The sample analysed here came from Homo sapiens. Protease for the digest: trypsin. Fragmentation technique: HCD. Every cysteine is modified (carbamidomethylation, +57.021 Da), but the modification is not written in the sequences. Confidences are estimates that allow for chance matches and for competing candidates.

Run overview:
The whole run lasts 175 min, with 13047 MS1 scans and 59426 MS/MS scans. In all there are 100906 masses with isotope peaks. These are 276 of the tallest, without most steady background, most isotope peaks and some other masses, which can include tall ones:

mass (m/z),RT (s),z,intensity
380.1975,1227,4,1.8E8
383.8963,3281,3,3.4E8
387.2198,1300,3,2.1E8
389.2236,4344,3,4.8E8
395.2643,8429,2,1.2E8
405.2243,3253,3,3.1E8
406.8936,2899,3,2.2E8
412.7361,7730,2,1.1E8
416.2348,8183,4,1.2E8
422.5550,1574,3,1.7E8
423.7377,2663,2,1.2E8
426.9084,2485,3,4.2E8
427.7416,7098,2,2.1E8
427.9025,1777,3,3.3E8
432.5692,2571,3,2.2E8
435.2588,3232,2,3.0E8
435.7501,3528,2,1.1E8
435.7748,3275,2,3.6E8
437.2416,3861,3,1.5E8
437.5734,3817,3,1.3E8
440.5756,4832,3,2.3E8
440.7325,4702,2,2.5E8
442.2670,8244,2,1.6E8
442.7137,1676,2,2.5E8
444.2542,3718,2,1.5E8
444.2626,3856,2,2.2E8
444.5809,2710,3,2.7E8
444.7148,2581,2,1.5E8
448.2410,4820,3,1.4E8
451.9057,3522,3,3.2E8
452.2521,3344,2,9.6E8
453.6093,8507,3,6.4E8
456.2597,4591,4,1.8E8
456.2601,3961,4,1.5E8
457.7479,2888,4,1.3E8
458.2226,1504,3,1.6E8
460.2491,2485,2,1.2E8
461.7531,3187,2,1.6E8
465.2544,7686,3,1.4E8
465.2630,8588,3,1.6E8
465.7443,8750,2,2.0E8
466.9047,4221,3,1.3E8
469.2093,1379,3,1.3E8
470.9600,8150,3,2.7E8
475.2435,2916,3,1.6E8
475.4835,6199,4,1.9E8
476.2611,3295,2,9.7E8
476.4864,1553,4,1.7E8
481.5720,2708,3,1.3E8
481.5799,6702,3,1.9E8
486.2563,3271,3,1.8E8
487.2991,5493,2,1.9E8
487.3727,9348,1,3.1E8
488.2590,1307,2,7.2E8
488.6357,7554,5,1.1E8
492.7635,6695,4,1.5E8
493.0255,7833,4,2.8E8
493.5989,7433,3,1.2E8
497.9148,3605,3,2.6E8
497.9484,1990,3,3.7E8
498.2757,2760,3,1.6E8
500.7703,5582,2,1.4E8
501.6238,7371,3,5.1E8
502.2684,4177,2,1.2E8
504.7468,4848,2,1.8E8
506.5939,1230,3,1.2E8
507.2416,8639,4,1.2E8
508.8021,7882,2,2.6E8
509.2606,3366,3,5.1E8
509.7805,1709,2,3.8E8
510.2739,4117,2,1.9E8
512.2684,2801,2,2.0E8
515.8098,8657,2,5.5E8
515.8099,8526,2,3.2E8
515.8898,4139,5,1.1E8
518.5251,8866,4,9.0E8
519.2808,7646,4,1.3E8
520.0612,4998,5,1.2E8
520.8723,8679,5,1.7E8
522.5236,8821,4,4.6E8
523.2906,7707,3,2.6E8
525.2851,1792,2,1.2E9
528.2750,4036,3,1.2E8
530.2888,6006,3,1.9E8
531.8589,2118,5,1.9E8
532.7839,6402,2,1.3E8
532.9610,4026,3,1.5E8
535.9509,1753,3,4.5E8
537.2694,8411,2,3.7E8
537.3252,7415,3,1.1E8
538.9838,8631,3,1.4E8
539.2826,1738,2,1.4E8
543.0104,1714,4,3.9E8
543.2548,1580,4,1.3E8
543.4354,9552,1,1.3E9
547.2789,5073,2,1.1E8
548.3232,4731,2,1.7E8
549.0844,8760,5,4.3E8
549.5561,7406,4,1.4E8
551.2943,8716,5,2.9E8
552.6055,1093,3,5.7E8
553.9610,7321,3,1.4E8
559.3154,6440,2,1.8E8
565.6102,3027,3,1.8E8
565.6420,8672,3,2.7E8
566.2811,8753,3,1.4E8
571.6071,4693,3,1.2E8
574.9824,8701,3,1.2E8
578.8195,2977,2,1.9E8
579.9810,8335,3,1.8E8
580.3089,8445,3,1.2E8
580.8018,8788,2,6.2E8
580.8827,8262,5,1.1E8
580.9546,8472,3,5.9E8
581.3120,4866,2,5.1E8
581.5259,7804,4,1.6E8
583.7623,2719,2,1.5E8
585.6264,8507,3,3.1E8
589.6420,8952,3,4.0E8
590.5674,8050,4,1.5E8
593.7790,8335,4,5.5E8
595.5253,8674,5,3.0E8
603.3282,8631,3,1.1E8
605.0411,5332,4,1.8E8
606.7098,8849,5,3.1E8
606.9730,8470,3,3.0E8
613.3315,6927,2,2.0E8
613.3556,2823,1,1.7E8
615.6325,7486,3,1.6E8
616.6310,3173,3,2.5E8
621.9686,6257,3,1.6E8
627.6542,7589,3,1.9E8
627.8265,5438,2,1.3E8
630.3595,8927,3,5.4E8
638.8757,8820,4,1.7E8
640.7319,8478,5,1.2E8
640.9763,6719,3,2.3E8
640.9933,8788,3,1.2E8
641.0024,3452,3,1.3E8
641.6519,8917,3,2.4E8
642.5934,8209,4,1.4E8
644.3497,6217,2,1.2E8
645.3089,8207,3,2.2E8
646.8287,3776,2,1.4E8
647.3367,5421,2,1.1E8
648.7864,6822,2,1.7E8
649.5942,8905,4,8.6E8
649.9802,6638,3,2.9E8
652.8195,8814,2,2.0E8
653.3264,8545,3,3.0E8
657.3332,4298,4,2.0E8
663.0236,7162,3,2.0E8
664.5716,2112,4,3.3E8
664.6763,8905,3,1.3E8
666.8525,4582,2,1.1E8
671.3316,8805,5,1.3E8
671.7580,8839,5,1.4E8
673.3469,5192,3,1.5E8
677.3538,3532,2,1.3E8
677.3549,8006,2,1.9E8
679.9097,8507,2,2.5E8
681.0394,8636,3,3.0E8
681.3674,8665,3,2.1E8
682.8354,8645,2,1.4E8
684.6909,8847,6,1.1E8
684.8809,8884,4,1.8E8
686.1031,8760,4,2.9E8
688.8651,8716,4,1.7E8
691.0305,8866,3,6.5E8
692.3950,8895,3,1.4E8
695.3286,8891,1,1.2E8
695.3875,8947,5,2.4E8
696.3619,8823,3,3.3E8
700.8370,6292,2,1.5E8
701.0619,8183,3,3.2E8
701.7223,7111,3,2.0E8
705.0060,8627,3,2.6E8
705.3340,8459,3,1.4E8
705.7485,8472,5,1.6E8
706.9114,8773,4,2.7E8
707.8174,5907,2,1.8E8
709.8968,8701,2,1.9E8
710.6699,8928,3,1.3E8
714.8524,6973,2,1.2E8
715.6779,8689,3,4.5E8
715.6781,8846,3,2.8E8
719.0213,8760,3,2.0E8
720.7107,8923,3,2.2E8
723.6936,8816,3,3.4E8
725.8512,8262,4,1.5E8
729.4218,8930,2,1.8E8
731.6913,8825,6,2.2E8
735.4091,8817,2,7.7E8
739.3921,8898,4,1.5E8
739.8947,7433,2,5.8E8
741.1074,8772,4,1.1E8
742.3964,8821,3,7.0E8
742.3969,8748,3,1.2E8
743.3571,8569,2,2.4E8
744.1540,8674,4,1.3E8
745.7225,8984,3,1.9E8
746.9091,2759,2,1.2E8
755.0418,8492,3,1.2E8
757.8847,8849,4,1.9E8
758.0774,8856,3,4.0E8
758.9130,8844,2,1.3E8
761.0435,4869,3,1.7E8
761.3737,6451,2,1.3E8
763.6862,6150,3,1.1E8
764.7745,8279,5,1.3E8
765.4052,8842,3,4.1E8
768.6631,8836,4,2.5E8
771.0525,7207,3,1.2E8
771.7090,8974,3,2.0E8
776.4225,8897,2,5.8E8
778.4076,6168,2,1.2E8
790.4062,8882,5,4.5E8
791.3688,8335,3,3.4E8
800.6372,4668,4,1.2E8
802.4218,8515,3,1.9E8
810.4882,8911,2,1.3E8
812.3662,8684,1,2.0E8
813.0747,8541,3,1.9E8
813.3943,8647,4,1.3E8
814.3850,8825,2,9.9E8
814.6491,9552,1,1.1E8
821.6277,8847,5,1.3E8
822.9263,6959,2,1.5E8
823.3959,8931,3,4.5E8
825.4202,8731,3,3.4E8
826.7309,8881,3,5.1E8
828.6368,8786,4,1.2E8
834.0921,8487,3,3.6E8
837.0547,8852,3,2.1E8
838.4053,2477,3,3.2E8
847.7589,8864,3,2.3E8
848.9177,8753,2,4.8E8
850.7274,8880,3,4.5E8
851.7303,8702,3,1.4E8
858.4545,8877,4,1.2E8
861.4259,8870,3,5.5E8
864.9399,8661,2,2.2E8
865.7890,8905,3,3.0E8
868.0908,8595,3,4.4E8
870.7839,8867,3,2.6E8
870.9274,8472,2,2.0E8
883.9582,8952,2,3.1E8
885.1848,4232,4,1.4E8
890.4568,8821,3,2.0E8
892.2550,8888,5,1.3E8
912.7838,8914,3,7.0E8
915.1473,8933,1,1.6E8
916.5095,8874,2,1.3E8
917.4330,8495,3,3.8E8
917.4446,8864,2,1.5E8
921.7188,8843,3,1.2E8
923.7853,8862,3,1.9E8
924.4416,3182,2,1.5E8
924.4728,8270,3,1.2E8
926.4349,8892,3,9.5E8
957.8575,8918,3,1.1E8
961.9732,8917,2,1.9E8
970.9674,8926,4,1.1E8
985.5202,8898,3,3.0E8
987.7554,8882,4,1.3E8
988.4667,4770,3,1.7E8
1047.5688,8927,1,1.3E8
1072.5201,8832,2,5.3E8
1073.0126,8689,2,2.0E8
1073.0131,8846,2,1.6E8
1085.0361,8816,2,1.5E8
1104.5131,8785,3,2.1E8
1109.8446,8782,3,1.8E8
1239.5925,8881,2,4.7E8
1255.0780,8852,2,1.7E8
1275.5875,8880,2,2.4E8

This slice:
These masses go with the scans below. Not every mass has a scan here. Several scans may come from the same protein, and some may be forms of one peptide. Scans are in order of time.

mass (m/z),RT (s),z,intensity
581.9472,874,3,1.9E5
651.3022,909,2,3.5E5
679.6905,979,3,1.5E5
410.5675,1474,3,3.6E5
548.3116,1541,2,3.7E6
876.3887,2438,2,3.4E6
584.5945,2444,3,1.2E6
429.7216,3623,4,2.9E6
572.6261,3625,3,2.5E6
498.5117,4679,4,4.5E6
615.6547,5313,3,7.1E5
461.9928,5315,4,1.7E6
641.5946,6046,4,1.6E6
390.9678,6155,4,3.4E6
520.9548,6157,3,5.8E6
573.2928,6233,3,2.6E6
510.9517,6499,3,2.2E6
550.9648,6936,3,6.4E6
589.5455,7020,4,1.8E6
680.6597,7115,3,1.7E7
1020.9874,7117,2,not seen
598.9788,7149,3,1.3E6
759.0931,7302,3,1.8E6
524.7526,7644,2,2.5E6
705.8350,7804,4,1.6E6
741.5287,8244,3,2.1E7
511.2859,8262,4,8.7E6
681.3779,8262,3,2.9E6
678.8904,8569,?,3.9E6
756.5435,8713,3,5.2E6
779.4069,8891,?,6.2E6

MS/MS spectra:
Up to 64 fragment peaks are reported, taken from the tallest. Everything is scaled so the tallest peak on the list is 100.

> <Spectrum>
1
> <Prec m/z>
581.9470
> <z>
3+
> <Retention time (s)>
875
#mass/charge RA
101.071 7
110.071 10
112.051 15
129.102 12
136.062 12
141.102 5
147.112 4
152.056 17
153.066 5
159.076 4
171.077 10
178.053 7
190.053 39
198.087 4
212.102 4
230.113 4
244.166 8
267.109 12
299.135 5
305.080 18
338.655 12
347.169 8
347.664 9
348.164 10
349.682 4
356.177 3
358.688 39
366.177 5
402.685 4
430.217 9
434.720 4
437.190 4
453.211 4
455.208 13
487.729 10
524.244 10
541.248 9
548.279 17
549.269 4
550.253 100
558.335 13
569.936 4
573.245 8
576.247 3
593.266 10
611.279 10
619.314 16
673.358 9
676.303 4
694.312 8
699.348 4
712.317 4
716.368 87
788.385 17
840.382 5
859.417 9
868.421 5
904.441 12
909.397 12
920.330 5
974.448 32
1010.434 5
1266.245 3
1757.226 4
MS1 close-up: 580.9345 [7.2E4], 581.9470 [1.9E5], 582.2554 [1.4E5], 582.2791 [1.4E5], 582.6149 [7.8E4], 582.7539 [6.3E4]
Candidates:
  HEVSASTQSTPASSRAQ: confident
Peak assignments: y5 (548.28), y6 (619.31), y7 (716.37), y7^2 (358.69), y9 (904.44), b2 (267.11), b3 (366.18), b4 (453.21), b5 (524.24), b6 (611.28), b7 (712.32), b8 (840.38), y7-NH3 (699.35), y7-H2O^2 (349.68), b3-H2O (348.16), b6-H2O (593.27), b7-H2O (694.31), b7-H2O^2 (347.66), b9-H2O (909.40), b9-H2O^2 (455.21), imm Q (101.07), imm H (110.07)

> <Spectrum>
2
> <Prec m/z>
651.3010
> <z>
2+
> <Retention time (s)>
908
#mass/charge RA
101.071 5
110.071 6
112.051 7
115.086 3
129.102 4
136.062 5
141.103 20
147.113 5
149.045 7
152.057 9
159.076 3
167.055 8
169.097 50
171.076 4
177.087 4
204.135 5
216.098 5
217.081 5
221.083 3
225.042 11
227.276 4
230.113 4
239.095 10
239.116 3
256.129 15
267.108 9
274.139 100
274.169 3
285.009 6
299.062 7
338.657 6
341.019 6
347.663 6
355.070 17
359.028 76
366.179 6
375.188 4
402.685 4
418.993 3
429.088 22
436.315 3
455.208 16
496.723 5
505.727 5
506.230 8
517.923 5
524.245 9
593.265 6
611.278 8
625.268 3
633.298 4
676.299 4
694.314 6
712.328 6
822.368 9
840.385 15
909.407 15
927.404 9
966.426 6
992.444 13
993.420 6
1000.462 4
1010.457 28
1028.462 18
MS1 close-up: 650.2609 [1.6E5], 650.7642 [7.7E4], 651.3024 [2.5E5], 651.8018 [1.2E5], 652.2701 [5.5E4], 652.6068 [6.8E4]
Relative to scan 1, the neutral mass is about 442.23 Da lighter. Recurring here: that scan's b2, b3, b5, b6, b7 and b8. Shifted by that mass: scan 1's y6 to 177.09 (y2 here), y7 to 274.14 (y3 here).
Candidates:
  HEVSASTQSTPAS: confident
Peak assignments: y2 (177.09), y3 (274.14), y4 (375.19), b2 (267.11), b3 (366.18), b5 (524.25), b6 (611.28), b7 (712.33), b8 (840.39), b10 (1028.46), y2-H2O (159.08), y3-H2O (256.13), b5-H2O (506.23), b6-H2O (593.27), b7-H2O (694.31), b7-H2O^2 (347.66), b8-H2O (822.37), b9-H2O (909.41), b9-H2O^2 (455.21), b10-H2O (1010.46), b10-H2O^2 (505.73), a2 (239.12), a10 (1000.46), int PA-CO (141.10), int PA (169.10), int QS (216.10), int TQ (230.11), imm Q (101.07), imm H (110.07)

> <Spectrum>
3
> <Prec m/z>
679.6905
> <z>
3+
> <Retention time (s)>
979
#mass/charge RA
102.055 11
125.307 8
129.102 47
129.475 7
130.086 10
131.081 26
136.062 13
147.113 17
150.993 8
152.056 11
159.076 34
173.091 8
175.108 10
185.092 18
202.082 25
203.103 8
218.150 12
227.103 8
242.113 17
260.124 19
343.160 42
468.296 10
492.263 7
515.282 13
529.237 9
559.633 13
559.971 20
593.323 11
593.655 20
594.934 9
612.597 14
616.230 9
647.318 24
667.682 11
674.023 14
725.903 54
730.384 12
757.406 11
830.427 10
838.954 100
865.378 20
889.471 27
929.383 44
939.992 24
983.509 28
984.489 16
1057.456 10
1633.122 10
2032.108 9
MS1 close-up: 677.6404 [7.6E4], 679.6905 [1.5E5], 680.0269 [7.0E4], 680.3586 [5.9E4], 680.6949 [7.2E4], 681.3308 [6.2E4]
Candidates:
  SATTPEPNKKPENKPAEAK: confident
Peak assignments: y1 (147.11), y2 (218.15), y5 (515.28), y7 (757.41), y9 (983.51), y9^2 (492.26), y13^2 (725.90), y15^2 (838.95), y16^2 (889.47), y17^2 (939.99), b2 (159.08), b3 (260.12), y1-H2O (129.10), y1-NH3 (130.09), y15-NH3^2 (830.43), b3-H2O (242.11), b4-H2O (343.16), a2 (131.08), p-NH3^3 (674.02), int AT (173.09), int TT-CO (175.11), int TT-H2O (185.09), int TT (203.10), int PE (227.10), imm E (102.06)

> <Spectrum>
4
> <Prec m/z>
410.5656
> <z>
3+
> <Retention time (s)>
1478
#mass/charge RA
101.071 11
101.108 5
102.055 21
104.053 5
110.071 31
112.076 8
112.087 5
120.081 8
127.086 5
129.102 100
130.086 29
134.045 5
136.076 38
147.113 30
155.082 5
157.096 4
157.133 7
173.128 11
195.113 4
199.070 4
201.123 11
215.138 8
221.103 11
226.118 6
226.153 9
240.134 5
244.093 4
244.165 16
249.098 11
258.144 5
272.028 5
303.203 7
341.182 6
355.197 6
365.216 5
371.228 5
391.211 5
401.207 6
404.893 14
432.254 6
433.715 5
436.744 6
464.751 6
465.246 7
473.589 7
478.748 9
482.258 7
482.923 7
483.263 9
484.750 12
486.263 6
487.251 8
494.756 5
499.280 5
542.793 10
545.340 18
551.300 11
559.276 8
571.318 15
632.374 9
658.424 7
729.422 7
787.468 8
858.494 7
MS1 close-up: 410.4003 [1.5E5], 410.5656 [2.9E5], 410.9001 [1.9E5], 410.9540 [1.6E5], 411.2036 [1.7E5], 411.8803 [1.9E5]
Candidates:
  KNEAELLREK: confident
Peak assignments: y1 (147.11), y3 (432.25), y4 (545.34), y5 (658.42), y6 (787.47), y7 (858.49), y9^2 (551.30), y1-H2O (129.10), y1-NH3 (130.09), y2-H2O (258.14), b2-NH3 (226.12), b7-NH3^2 (391.21), a1 (101.11), p-NH3^3 (404.89), imm E (102.06), imm R-NH3 (112.09)

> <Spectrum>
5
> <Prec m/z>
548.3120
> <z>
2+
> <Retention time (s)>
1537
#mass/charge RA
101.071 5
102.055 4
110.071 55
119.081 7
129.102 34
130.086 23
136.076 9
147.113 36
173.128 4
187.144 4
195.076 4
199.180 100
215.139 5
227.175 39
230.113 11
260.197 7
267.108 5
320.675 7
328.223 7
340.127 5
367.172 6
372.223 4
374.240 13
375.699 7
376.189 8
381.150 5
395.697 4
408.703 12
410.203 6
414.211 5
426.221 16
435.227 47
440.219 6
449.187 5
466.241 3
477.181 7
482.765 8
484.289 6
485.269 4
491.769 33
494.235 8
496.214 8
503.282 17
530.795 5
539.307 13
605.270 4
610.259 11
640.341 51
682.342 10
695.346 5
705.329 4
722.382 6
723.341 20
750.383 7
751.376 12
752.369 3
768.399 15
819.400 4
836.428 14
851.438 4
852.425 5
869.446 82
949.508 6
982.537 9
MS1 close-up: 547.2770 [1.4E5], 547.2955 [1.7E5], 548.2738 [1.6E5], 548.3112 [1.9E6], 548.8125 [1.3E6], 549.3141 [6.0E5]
Candidates:
  LLTQHENIK: confident
Peak assignments: y1 (147.11), y2 (260.20), y3 (374.24), y4 (503.28), y5 (640.34), y5^2 (320.68), y6 (768.40), y7 (869.45), y7^2 (435.23), y8 (982.54), y8^2 (491.77), b2 (227.18), b3 (328.22), b6 (722.38), b7 (836.43), b8 (949.51), y1-H2O (129.10), y1-NH3 (130.09), y4-H2O (485.27), y6-H2O (750.38), y6-NH3 (751.38), y6-H2O^2 (375.70), y6-NH3^2 (376.19), y7-H2O (851.44), y7-NH3 (852.43), y7-H2O^2 (426.22), y8-H2O^2 (482.77), b7-NH3 (819.40), b7-NH3^2 (410.20), a2 (199.18), p-H2O^2 (539.31), int LT-CO (187.14), int LT (215.14), int TQ (230.11), int HE (267.11), int TQH (367.17), int HEN (381.15), int HENI (494.24), int TQHE (496.21), imm Q (101.07), imm E (102.06), imm H (110.07)

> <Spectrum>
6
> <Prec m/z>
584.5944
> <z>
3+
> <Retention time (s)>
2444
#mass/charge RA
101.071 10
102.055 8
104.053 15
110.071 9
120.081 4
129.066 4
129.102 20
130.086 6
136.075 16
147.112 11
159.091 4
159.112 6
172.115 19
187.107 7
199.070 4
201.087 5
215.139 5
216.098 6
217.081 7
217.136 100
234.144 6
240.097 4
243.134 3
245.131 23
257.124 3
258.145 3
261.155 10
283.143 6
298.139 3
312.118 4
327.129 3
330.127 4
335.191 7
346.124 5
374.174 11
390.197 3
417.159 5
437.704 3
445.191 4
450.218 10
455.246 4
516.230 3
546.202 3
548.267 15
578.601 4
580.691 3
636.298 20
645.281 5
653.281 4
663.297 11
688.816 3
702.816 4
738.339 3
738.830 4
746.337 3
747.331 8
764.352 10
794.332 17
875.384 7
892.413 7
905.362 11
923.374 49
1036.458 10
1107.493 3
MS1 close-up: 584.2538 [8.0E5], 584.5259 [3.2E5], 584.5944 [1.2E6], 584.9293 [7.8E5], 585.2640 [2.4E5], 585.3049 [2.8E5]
Candidates:
  VSEEAESQQQWDTSK: confident
Peak assignments: y1 (147.11), y2 (234.14), y3 (335.19), y4 (450.22), y5 (636.30), y6 (764.35), y7 (892.41), y9 (1107.49), b2 (187.11), b4 (445.19), b5 (516.23), y1-H2O (129.10), y1-NH3 (130.09), y6-H2O (746.34), y6-NH3 (747.33), y7-NH3 (875.38), y7-H2O^2 (437.70), b3-H2O (298.14), a2 (159.11), int EEA-H2O (312.12), int EEA (330.13), int SEE (346.12), int SEEA (417.16), imm Q (101.07), imm E (102.06), imm W (159.09)
Apparently also in the isolation window: MIEMDGTENK (2+, m/z 584.25): b2 (245.13), y2 (261.16), b3 (374.17), y3 (390.20), y5 (548.27), y6 (663.30), y7 (794.33), y8 (923.37), y9 (1036.46)

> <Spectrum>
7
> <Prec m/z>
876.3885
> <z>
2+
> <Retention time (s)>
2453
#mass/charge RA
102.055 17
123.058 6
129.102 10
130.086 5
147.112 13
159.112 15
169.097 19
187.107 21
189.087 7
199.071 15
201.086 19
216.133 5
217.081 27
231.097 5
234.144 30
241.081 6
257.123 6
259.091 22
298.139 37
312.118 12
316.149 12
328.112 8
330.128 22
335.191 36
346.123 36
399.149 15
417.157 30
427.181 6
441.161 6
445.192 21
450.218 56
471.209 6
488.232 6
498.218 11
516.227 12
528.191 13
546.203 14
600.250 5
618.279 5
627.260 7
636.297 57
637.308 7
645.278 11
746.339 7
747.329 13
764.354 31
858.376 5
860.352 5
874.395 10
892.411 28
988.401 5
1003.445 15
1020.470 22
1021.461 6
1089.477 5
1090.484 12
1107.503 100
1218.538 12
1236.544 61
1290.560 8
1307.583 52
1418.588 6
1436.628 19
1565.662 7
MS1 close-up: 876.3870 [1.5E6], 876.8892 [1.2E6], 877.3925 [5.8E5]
Same neutral mass as scan 6, at another charge and at about the same time. The peaks in common include scan 6's y1, y2, y3, y4, y5, y6, y7 and y9.
Candidates:
  VSEEAESQQQWDTSK: confident
Peak assignments: y1 (147.11), y2 (234.14), y3 (335.19), y4 (450.22), y5 (636.30), y6 (764.35), y7 (892.41), y8 (1020.47), y9 (1107.50), y10 (1236.54), y11 (1307.58), y12 (1436.63), y13 (1565.66), b2 (187.11), b3 (316.15), b4 (445.19), b5 (516.23), b8 (860.35), y1-H2O (129.10), y1-NH3 (130.09), y2-H2O (216.13), y6-H2O (746.34), y6-NH3 (747.33), y7-H2O (874.40), y8-NH3 (1003.45), y9-NH3 (1090.48), y10-H2O (1218.54), y11-NH3 (1290.56), b2-H2O (169.10), b3-H2O (298.14), b4-H2O (427.18), b5-H2O (498.22), b6-H2O (627.26), a2 (159.11), a5 (488.23), int TS (189.09), int SE-H2O (199.07), int EA (201.09), int SE (217.08), int EE-CO (231.10), int EE-H2O (241.08), int QQ (257.12), int EE (259.09), int EEA-H2O (312.12), int SEE-H2O (328.11), int EEA (330.13), int SEE (346.12), int SEEA (417.16), imm E (102.06)

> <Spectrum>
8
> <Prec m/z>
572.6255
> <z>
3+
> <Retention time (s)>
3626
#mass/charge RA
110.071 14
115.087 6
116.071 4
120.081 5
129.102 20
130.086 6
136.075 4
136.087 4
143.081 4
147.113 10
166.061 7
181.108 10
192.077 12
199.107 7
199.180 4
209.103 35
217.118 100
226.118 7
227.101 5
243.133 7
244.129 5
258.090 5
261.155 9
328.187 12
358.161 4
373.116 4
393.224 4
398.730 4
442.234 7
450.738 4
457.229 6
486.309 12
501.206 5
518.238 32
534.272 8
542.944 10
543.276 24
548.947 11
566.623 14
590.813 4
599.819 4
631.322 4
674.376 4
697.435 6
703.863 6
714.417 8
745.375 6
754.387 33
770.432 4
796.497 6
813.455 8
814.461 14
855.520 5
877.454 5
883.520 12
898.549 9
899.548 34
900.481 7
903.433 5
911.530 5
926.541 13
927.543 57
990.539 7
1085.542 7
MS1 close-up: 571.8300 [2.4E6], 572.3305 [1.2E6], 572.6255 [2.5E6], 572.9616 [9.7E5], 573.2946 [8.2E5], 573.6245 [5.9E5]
Candidates:
  AHTSRFISANLPCNK: confident
Peak assignments: y1 (147.11), y2 (261.16), y4 (518.24), y5 (631.32), y8 (903.43), y12^2 (703.86), y13^2 (754.39), y14^3 (548.95), b2 (209.10), b8^2 (450.74), b10 (1085.54), b10^2 (543.28), b11^2 (599.82), y1-H2O (129.10), y1-NH3 (130.09), y2-NH3 (244.13), b10-H2O^2 (534.27), b11-H2O^2 (590.81), a2 (181.11), p-H2O^3 (566.62), imm H (110.07), imm F (120.08)

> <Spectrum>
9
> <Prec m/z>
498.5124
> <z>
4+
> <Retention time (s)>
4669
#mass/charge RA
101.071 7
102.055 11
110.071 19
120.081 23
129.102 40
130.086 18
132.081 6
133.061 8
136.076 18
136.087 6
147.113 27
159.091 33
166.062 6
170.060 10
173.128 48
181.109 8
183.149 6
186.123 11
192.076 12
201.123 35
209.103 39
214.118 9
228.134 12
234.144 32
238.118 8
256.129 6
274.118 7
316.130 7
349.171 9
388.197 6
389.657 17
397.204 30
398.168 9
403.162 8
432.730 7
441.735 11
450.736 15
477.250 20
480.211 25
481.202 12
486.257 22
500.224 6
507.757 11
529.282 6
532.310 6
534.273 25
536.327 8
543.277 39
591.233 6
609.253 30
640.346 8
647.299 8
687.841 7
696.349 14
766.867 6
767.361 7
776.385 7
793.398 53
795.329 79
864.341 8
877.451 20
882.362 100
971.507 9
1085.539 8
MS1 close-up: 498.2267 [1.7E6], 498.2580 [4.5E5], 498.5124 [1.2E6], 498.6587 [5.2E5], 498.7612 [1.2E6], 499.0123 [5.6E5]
Compared with scan 8, the neutral mass is about 275.17 Da heavier. Recurring here: that scan's b2, b8^2, b10, b10^2 and y1. Moved by the same mass: scan 8's y2 to 536.33 (y4 here), y4 to 793.40 (y6 here).
Candidates:
  AHTSRFISANLPCNKFK: confident
Peak assignments: y1 (147.11), y4 (536.33), y5 (696.35), y6 (793.40), y6^2 (397.20), b2 (209.10), b8^2 (450.74), b9 (971.51), b9^2 (486.26), b10 (1085.54), b10^2 (543.28), y1-H2O (129.10), y1-NH3 (130.09), y6-NH3 (776.39), b8-H2O^2 (441.74), b9-H2O^2 (477.25), b10-H2O^2 (534.27), a2 (181.11), int PCNK (500.22), int PCNKF (647.30), imm H (110.07), imm F (120.08)

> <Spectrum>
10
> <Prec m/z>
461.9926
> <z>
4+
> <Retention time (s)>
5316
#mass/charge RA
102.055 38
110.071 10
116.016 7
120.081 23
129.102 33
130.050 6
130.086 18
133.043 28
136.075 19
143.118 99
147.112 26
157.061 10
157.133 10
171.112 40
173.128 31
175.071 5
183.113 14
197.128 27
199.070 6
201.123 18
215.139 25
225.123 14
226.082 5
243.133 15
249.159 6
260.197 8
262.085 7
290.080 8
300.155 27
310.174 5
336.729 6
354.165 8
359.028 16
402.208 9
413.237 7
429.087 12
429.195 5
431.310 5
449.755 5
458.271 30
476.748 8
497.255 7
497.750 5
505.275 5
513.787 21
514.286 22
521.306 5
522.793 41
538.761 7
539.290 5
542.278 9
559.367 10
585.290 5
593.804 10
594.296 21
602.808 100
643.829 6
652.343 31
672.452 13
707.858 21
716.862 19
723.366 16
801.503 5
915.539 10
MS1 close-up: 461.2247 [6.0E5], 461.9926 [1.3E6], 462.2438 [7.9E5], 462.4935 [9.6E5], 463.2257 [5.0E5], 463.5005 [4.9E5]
Candidates:
  GLELEVCENELQRKK: confident
Peak assignments: y1 (147.11), y3 (431.31), y4 (559.37), y5 (672.45), y5^2 (336.73), y7 (915.54), y7^2 (458.27), y8^2 (522.79), y9^2 (602.81), y9^3 (402.21), y10^2 (652.34), y11^2 (716.86), b2 (171.11), b3 (300.16), b4 (413.24), b5 (542.28), y1-H2O (129.10), y1-NH3 (130.09), y7-NH3^2 (449.76), y8-H2O^2 (513.79), y9-H2O^2 (593.80), y9-NH3^2 (594.30), y10-NH3^2 (643.83), y11-H2O^2 (707.86), a2 (143.12), a5 (514.29), int LE-CO (215.14), int LE-H2O (225.12), int LE (243.13), int CE-CO (262.09), int CE (290.08), imm E (102.06), imm C(cam) (133.04)

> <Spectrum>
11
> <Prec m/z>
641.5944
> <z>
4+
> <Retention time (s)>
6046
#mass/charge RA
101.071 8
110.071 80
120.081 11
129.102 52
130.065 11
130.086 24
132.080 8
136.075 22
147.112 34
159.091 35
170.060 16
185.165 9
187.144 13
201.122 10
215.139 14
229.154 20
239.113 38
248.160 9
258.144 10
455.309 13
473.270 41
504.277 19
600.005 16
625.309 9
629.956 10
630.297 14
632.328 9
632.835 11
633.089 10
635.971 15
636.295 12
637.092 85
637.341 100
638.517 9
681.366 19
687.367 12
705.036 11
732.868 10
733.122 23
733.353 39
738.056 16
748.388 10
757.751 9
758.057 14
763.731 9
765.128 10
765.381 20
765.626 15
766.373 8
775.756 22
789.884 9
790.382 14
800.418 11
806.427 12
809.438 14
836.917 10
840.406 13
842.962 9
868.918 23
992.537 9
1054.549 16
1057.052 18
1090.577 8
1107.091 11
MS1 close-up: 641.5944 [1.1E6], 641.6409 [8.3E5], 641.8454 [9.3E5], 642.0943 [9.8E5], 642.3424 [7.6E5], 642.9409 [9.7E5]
Candidates:
  HTLVEADIGIQAERVRGVN[Deamidated]ASAQK: leaning
  HTLVEADIGIQ[Deamidated]AERVRGVNASAQK: doubtful
Same sequence; the site is what is uncertain.
Peak assignments, assuming the first: y1 (147.11), y5 (504.28), y16^2 (842.96), y17^3 (600.01), y19^2 (992.54), y20^2 (1057.05), y20^3 (705.04), y21^3 (738.06), y22^3 (775.76), y23^3 (809.44), b2 (239.11), b7 (766.37), b19^3 (687.37), b22^3 (763.73), b23^3 (806.43), y1-H2O (129.10), y1-NH3 (130.09), y2-NH3 (258.14), p-H2O^4 (637.09), p-NH3^4 (637.34), int TL-CO (187.14), int TL (215.14), imm Q (101.07), imm H (110.07)

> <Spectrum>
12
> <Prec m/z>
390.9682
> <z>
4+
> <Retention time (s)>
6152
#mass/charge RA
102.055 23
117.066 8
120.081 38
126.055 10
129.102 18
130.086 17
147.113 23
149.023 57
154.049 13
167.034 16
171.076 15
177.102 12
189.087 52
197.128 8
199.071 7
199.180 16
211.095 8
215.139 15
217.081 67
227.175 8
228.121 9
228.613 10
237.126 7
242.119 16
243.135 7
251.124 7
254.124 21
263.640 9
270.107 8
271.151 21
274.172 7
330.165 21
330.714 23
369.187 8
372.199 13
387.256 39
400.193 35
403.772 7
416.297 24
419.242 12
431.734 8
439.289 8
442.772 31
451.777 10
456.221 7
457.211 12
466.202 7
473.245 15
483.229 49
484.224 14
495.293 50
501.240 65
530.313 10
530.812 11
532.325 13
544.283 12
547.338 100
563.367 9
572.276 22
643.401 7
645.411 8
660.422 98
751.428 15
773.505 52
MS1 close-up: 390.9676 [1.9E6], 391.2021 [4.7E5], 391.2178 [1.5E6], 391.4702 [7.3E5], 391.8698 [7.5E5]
Candidates:
  NRETASELLMRLK: confident
Peak assignments: y1 (147.11), y3 (416.30), y4 (547.34), y4^2 (274.17), y5 (660.42), y5^2 (330.71), y6 (773.51), y6^2 (387.26), y7^2 (451.78), y8^2 (495.29), y9^2 (530.81), b2 (271.15), b3 (400.19), b4 (501.24), b4^2 (251.12), b5 (572.28), y1-H2O (129.10), y1-NH3 (130.09), y4-NH3 (530.31), y5-NH3 (643.40), y7-H2O^2 (442.77), b2-NH3 (254.12), b4-H2O (483.23), b4-H2O^2 (242.12), a3 (372.20), a4 (473.25), a5 (544.28), int SE-CO (189.09), int SE-H2O (199.07), int LL-CO (199.18), int EL-CO (215.14), int SE (217.08), int LL (227.18), int EL (243.14), int SEL (330.17), imm E (102.06)

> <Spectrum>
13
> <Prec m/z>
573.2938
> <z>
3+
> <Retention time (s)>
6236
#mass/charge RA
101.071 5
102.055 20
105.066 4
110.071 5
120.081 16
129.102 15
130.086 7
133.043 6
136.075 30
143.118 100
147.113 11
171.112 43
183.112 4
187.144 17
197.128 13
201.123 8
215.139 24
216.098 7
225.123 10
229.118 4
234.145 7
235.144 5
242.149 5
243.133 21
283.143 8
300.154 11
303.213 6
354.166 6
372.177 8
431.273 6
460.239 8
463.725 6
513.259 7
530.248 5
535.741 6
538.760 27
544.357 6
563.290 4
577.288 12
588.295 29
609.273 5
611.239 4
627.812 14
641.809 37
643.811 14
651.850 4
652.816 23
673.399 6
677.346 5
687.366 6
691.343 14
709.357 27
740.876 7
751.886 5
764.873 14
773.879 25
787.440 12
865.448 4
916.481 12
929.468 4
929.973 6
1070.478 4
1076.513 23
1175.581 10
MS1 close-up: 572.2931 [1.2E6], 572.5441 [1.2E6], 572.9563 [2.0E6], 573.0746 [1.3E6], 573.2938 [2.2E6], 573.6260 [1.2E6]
Candidates:
  GLELEVCENELQRK picked at isotope +1: confident
Peak assignments: y1 (147.11), y2 (303.21), y3 (431.27), y4 (544.36), y5 (673.40), y6 (787.44), y7 (916.48), y8 (1076.51), y8^2 (538.76), y9 (1175.58), y9^2 (588.30), y10^2 (652.82), y11^2 (709.36), y12^2 (773.88), b2 (171.11), b3 (300.15), y1-H2O (129.10), y1-NH3 (130.09), y8-NH3^2 (530.25), y10-H2O^2 (643.81), y12-H2O^2 (764.87), a2 (143.12), int EV-CO (201.12), int LE-CO (215.14), int LE-H2O (225.12), int EV (229.12), int LQ (242.15), int LE (243.13), int ELE-H2O (354.17), int ELE (372.18), imm Q (101.07), imm E (102.06), imm C(cam) (133.04)

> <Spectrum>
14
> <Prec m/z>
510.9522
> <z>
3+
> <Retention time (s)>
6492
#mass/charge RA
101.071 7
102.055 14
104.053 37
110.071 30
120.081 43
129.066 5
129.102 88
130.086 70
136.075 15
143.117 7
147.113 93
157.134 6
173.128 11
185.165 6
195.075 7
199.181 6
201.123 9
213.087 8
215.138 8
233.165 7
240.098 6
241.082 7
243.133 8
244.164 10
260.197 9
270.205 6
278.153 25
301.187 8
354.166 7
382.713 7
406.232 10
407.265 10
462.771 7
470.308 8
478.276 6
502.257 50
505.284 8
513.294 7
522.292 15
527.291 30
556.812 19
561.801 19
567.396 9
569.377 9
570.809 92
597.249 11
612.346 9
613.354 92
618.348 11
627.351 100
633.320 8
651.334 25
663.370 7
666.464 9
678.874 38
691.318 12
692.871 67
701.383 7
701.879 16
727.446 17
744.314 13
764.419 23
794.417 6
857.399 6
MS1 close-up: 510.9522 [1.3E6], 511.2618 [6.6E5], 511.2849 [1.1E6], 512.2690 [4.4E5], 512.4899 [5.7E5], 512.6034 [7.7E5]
Candidates:
  RQLRQELESLMK: confident
Peak assignments: y1 (147.11), y2 (278.15), b6^2 (406.23), b7^2 (462.77), b8^2 (527.29), b9^2 (570.81), b10^2 (627.35), b11^2 (692.87), y1-H2O (129.10), y1-NH3 (130.09), y11-H2O^2 (678.87), b9-H2O^2 (561.80), b10-H2O^2 (618.35), int SL-CO (173.13), int SL (201.12), int EL-CO (215.14), int EL (243.13), imm Q (101.07), imm E (102.06), imm M (104.05)

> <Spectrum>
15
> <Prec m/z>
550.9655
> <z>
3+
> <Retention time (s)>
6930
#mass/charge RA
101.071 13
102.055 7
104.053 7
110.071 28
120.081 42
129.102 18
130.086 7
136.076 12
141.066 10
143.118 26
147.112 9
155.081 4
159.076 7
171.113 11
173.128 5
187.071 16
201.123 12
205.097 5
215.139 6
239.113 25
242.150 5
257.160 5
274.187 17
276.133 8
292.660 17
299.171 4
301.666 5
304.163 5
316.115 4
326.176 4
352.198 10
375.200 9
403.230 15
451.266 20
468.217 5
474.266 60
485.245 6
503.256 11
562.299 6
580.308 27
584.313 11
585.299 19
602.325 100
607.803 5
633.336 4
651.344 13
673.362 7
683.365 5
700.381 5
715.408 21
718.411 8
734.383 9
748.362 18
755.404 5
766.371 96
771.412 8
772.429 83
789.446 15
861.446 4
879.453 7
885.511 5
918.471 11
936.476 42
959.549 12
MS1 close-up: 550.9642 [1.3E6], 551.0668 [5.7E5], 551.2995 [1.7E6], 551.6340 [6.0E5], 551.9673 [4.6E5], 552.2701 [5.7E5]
Candidates:
  HTLVEADIGIQAERV: confident
Peak assignments: y2 (274.19), y3 (403.23), y4 (474.27), y5 (602.33), y5^2 (301.67), y6 (715.41), y7 (772.43), y8 (885.51), b2 (239.11), b3 (352.20), b4 (451.27), b5 (580.31), b6 (651.34), b6^2 (326.18), b7 (766.37), b8 (879.45), b9 (936.48), y2-NH3 (257.16), y5-H2O (584.31), y5-NH3 (585.30), y5-H2O^2 (292.66), y7-NH3 (755.40), b5-H2O (562.30), b6-H2O (633.34), b7-H2O (748.36), b8-H2O (861.45), b9-H2O (918.47), int IG-CO (143.12), int AD-CO (159.08), int IG (171.11), int AD (187.07), int TL (215.14), int IQ (242.15), int GIQ (299.17), int EAD (316.12), int QAER (485.25), imm Q (101.07), imm E (102.06), imm H (110.07)

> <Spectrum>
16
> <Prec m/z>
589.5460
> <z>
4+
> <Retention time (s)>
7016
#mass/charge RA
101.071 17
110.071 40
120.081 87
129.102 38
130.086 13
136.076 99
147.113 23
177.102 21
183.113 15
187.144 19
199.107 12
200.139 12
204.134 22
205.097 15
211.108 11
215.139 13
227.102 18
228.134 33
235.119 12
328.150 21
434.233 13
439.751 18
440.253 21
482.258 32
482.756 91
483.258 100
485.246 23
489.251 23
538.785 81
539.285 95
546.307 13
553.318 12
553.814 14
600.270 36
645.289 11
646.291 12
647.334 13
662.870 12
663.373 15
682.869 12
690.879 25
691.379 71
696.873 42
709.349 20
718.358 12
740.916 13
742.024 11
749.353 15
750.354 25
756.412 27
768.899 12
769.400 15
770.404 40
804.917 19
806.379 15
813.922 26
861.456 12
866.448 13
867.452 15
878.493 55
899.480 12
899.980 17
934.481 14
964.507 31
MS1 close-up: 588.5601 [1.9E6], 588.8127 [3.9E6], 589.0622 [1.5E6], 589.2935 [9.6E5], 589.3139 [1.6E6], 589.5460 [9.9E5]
Candidates:
  LNRYSDGLLRFGFSQDSGHGK picked at isotope +1: confident
Peak assignments: y1 (147.11), y2 (204.13), y5 (485.25), y6 (600.27), y13^2 (718.36), b2 (228.13), b6 (749.35), b7 (806.38), b12^2 (696.87), b13^2 (770.40), b14^2 (813.92), y1-H2O (129.10), y1-NH3 (130.09), y13-H2O^2 (709.35), b2-NH3 (211.11), b14-H2O^2 (804.92), a2 (200.14), imm Q (101.07), imm H (110.07), imm F (120.08), imm Y (136.08), b6 M+1 (750.35)

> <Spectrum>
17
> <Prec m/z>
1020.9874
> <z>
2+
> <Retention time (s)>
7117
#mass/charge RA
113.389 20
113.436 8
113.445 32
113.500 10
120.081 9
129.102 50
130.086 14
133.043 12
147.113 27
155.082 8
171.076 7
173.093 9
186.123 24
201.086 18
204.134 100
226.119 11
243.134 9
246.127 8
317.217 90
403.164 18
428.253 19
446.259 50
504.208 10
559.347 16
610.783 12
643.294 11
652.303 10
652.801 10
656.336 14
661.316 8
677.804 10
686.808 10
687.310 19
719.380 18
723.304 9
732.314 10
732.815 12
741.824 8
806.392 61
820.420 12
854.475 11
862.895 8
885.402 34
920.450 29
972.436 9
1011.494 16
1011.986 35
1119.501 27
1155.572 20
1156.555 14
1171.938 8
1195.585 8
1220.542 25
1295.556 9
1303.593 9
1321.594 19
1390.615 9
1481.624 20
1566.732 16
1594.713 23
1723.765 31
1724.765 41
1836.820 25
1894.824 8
Candidates:
  AEIDARNDSFTTCIELGK picked at isotope +1: confident
Peak assignments: y1 (147.11), y2 (204.13), y3 (317.22), y4 (446.26), y5 (559.35), y6 (719.38), y7 (820.42), y10 (1155.57), y14^2 (806.39), y16^2 (920.45), b2 (201.09), b6 (656.34), b8 (885.40), b9 (972.44), b10 (1119.50), b11 (1220.54), b11^2 (610.78), b12 (1321.59), b12^2 (661.32), b13 (1481.62), b14 (1594.71), b15 (1723.77), b16 (1836.82), y1-H2O (129.10), y1-NH3 (130.09), y2-H2O (186.12), y4-H2O (428.25), b12-H2O (1303.59), b12-H2O^2 (652.30), b12-NH3^2 (652.80), b13-H2O^2 (732.31), b13-NH3^2 (732.82), a2 (173.09), p-H2O^2 (1011.49), p-NH3^2 (1011.99), int EI (243.13), int CIE (403.16), int TCIE (504.21), imm F (120.08), imm C(cam) (133.04), b15 M+1 (1724.77)

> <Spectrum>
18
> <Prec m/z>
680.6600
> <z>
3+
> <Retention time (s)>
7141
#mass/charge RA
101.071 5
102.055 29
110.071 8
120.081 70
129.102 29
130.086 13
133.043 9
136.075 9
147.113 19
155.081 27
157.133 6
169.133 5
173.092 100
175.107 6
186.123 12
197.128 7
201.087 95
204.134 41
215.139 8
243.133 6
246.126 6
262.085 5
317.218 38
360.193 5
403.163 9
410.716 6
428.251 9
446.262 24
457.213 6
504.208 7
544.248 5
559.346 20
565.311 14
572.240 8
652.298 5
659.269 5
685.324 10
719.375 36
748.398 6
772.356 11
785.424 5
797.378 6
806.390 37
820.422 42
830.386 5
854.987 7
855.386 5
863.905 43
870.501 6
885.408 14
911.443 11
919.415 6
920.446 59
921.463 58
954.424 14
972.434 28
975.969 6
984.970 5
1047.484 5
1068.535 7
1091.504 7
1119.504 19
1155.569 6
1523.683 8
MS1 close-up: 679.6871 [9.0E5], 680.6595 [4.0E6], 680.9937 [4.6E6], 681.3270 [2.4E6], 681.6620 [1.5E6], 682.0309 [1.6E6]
Candidates:
  AEIDARNDSFTTCIELGK: confident
Peak assignments: y1 (147.11), y2 (204.13), y3 (317.22), y4 (446.26), y5 (559.35), y6 (719.38), y6^2 (360.19), y7 (820.42), y7^2 (410.72), y8 (921.46), y9 (1068.54), y10 (1155.57), y14^2 (806.39), y15^2 (863.91), y16^2 (920.45), y17^2 (984.97), b2 (201.09), b8 (885.41), b9 (972.43), b10 (1119.50), y1-H2O (129.10), y1-NH3 (130.09), y2-H2O (186.12), y4-H2O (428.25), y15-NH3^2 (855.39), y16-H2O^2 (911.44), y17-H2O^2 (975.97), b9-H2O (954.42), b12-H2O^2 (652.30), a2 (173.09), a10 (1091.50), int EI-CO (215.14), int EI (243.13), int TC (262.09), int CIE (403.16), int DARN (457.21), int TCIE (504.21), imm E (102.06), imm F (120.08), imm C(cam) (133.04)

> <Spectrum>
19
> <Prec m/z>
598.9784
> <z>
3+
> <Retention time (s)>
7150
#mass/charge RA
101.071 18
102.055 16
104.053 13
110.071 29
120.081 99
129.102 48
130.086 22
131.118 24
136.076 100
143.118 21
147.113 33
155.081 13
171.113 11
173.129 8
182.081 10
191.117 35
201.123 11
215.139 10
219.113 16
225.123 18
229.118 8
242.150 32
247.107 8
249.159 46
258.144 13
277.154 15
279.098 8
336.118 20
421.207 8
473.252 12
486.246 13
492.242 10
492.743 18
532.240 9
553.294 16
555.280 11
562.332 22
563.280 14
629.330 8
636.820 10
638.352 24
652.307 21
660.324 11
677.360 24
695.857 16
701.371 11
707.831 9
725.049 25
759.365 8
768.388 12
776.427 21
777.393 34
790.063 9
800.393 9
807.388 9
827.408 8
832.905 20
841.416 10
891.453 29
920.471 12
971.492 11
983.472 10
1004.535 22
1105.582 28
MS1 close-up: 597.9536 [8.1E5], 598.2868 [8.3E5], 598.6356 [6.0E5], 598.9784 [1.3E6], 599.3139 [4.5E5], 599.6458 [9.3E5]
Candidates:
  IQYN[Deamidated]GLTLDVDGRTTK: confident
Peak assignments: y1 (147.11), y5 (562.33), y6 (677.36), y7 (776.43), y8 (891.45), y9 (1004.54), y10 (1105.58), y10^2 (553.29), y12^2 (638.35), y13^2 (695.86), y14^2 (777.39), y15^2 (841.42), b2 (242.15), y1-H2O (129.10), y1-NH3 (130.09), y6-NH3 (660.32), y14-H2O^2 (768.39), y15-NH3^2 (832.91), b2-NH3 (225.12), int YN[Deamidated]G (336.12), imm Q (101.07), imm Y (136.08)

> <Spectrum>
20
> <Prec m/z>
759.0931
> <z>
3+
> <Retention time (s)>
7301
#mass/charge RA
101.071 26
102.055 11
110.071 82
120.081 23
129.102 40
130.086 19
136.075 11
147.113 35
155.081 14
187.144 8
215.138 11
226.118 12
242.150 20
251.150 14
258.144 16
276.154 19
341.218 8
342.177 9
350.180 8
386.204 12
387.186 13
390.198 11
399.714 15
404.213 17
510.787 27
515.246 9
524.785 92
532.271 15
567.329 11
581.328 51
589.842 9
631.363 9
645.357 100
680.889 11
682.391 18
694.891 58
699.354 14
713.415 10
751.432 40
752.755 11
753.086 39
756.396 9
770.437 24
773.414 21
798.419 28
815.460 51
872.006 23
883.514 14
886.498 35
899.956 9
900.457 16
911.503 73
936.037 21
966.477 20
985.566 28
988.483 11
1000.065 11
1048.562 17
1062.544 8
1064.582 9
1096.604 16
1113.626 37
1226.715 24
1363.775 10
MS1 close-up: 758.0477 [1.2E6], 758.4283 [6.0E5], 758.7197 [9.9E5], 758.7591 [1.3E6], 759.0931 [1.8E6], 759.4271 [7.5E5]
Candidates:
  SQRAQQVLHLQVLQLQQEK picked at isotope +1: confident
Peak assignments: y1 (147.11), y2 (276.15), y3 (404.21), y4 (532.27), y5 (645.36), y6 (773.41), y7 (886.50), y8 (985.57), y9 (1113.63), y10 (1226.72), y11 (1363.78), y11^2 (682.39), b6 (699.35), b6^2 (350.18), b7 (798.42), b7^2 (399.71), b8 (911.50), b9 (1048.56), b9^2 (524.79), b10^2 (581.33), b12^2 (694.89), b13^2 (751.43), b14^2 (815.46), b15^2 (872.01), b16^2 (936.04), b17^2 (1000.07), b18^2 (1064.58), y1-H2O (129.10), y1-NH3 (130.09), y2-H2O (258.14), y3-H2O (386.20), y3-NH3 (387.19), y4-NH3 (515.25), y6-NH3 (756.40), y9-NH3 (1096.60), a8 (883.51), p-H2O^3 (752.76), p-NH3^3 (753.09), int LQ (242.15), int LH (251.15), int QVL (341.22), imm Q (101.07), imm E (102.06), imm H (110.07)

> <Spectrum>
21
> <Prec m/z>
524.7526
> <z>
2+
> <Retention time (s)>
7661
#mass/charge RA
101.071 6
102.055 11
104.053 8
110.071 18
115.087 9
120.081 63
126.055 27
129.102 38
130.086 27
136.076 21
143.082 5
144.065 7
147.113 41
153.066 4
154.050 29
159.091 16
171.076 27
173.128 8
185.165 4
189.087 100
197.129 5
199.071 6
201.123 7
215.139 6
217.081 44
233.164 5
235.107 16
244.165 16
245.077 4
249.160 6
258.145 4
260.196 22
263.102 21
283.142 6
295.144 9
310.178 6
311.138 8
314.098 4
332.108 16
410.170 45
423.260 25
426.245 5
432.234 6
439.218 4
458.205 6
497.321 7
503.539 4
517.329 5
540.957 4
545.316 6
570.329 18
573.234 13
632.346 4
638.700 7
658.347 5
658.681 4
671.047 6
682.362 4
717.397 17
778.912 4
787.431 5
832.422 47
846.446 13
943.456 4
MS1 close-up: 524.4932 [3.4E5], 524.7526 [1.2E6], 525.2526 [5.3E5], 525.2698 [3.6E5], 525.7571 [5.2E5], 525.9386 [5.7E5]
Candidates:
  SEDFFYIK: confident
Peak assignments: y1 (147.11), y2 (260.20), y3 (423.26), y4 (570.33), y5 (717.40), y6 (832.42), b2 (217.08), b3 (332.11), y1-H2O (129.10), y1-NH3 (130.09), y7-H2O (943.46), b2-H2O (199.07), b3-H2O (314.10), a2 (189.09), int DF-CO (235.11), int ED (245.08), int DF (263.10), int FY-CO (283.14), int FF (295.14), int FY (311.14), int DFF (410.17), int FFY (458.21), int DFFY (573.23), imm E (102.06), imm F (120.08), imm Y (136.08)

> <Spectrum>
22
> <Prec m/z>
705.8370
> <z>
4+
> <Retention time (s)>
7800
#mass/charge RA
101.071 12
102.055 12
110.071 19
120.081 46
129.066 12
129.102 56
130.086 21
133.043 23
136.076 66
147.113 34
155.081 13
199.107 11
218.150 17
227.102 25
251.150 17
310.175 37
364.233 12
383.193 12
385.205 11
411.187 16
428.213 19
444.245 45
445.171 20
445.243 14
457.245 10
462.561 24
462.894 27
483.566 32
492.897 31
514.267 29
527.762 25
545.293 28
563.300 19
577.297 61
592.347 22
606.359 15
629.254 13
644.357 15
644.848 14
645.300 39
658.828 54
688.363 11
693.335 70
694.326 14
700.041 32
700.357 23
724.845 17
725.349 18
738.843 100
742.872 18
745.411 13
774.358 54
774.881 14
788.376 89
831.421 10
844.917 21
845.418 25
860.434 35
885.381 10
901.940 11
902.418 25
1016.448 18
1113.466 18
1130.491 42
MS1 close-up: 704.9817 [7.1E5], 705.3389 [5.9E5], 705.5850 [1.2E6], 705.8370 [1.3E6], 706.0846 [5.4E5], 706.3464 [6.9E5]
Candidates:
  KASSRSWHNVYCVINNQEMGFYK picked at isotope +2: confident
Peak assignments: y1 (147.11), y2 (310.18), y3 (457.25), y4 (514.27), y5 (645.30), y8 (1016.45), y9 (1130.49), b9^2 (527.76), b10^2 (577.30), b10^3 (385.21), b11^2 (658.83), b12^2 (738.84), b12^3 (492.90), b13^2 (788.38), b14^2 (844.92), b15^2 (901.94), b18^3 (725.35), y1-H2O (129.10), y1-NH3 (130.09), y7-NH3 (885.38), y9-NH3 (1113.47), imm Q (101.07), imm E (102.06), imm H (110.07), imm F (120.08), imm C(cam) (133.04), imm Y (136.08), b14^2 M+1 (845.42)

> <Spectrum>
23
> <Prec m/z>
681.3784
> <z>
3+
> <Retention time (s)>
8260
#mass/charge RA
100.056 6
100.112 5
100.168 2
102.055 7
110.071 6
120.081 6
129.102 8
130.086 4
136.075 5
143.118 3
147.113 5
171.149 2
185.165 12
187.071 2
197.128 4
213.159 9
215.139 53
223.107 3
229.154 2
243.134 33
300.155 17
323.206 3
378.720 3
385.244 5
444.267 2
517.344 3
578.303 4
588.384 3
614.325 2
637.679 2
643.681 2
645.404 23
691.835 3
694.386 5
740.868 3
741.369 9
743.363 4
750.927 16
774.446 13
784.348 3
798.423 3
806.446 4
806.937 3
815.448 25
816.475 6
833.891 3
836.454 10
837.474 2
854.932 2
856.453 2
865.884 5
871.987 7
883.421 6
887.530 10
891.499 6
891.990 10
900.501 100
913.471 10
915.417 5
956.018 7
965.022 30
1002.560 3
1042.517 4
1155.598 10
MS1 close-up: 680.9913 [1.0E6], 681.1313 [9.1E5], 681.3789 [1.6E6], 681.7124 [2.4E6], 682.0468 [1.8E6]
Candidates:
  LEGLELRTQDLEGALRTK: confident
Peak assignments: y1 (147.11), y4 (517.34), y5 (588.38), y6 (645.40), y6^2 (323.21), y7 (774.45), y8 (887.53), y8^2 (444.27), y9 (1002.56), y12^2 (694.39), y13^2 (750.93), y14^2 (815.45), y15^2 (871.99), y16^2 (900.50), y17^2 (965.02), y17^3 (643.68), b2 (243.13), b3 (300.16), b10 (1155.60), b10^2 (578.30), y1-H2O (129.10), y1-NH3 (130.09), y7-H2O^2 (378.72), y14-H2O^2 (806.45), y14-NH3^2 (806.94), y16-H2O^2 (891.50), y16-NH3^2 (891.99), y17-H2O^2 (956.02), a2 (215.14), int EG (187.07), imm E (102.06)

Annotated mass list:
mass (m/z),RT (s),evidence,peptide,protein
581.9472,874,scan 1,HEVSASTQSTPASSRAQ,SPTBN1
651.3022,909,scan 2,HEVSASTQSTPAS,SPTBN1
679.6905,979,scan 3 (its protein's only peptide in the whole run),SATTPEPNKKPENKPAEAK,GABRA2 (rests on one peptide)
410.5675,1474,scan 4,KNEAELLREK,LZTS1
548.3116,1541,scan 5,LLTQHENIK,SPTBN1
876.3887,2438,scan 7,VSEEAESQQQWDTSK,SPTBN1
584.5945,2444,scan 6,VSEEAESQQQWDTSK,SPTBN1
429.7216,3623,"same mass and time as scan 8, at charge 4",AHTSRFISANLPCNK,PTPRS (or a close relative)
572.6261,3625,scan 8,AHTSRFISANLPCNK,PTPRS (or a close relative)
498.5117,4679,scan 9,AHTSRFISANLPCNKFK,PTPRS (or a close relative)
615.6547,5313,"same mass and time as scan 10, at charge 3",GLELEVCENELQRKK,LZTS1
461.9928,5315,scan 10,GLELEVCENELQRKK,LZTS1
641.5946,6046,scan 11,HTLVEADIGIQAERVRGVN[Deamidated]ASAQK (site uncertain),SPTBN1
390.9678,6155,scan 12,NRETASELLMRLK,SPTBN1
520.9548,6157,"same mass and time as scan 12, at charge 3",NRETASELLMRLK,SPTBN1
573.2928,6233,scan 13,GLELEVCENELQRK picked at isotope +1,LZTS1
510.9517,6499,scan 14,RQLRQELESLMK,LZTS1
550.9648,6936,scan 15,HTLVEADIGIQAERV,SPTBN1
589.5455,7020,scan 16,LNRYSDGLLRFGFSQDSGHGK picked at isotope +1,LZTS1
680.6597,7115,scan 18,AEIDARNDSFTTCIELGK,SPTBN1
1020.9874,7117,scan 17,AEIDARNDSFTTCIELGK picked at isotope +1,SPTBN1
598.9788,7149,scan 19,IQYN[Deamidated]GLTLDVDGRTTK,PTPRS
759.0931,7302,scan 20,SQRAQQVLHLQVLQLQQEK picked at isotope +1,LZTS1
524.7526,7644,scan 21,SEDFFYIK,LZTS1
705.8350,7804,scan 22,KASSRSWHNVYCVINNQEMGFYK picked at isotope +2,SPTBN1
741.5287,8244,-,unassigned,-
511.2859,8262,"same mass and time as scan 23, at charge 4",LEGLELRTQDLEGALRTK,LZTS1
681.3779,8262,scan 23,LEGLELRTQDLEGALRTK,LZTS1
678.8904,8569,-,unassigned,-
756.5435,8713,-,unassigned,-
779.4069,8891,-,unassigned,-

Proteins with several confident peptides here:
- Scans 1, 2, 5, 6, 7, 11, 12, 15, 17, 18 and 22: 9 peptides of Spectrin beta chain, non-erythrocytic 1 (SPTBN1, Q01082). These scans cover residues 570-593, 1100-1108, 1260-1272, 1958-1975, 2109-2123, 2216-2238 and 2311-2327 of its 2364 residues.
- Scans 4, 10, 13, 14, 16, 20, 21 and 23: 8 peptides of Leucine zipper putative tumor suppressor 1 (LZTS1, Q9Y250). These scans cover residues 34-54, 62-69, 324-354 and 426-467 of its 596 residues.
- Scans 8, 9 and 19: 3 peptides of Receptor-type tyrosine-protein phosphatase S (PTPRS, Q13332). These scans cover residues 1068-1083 and 1692-1708 of its 1948 residues. 2 of the peptides could also come from a close relative.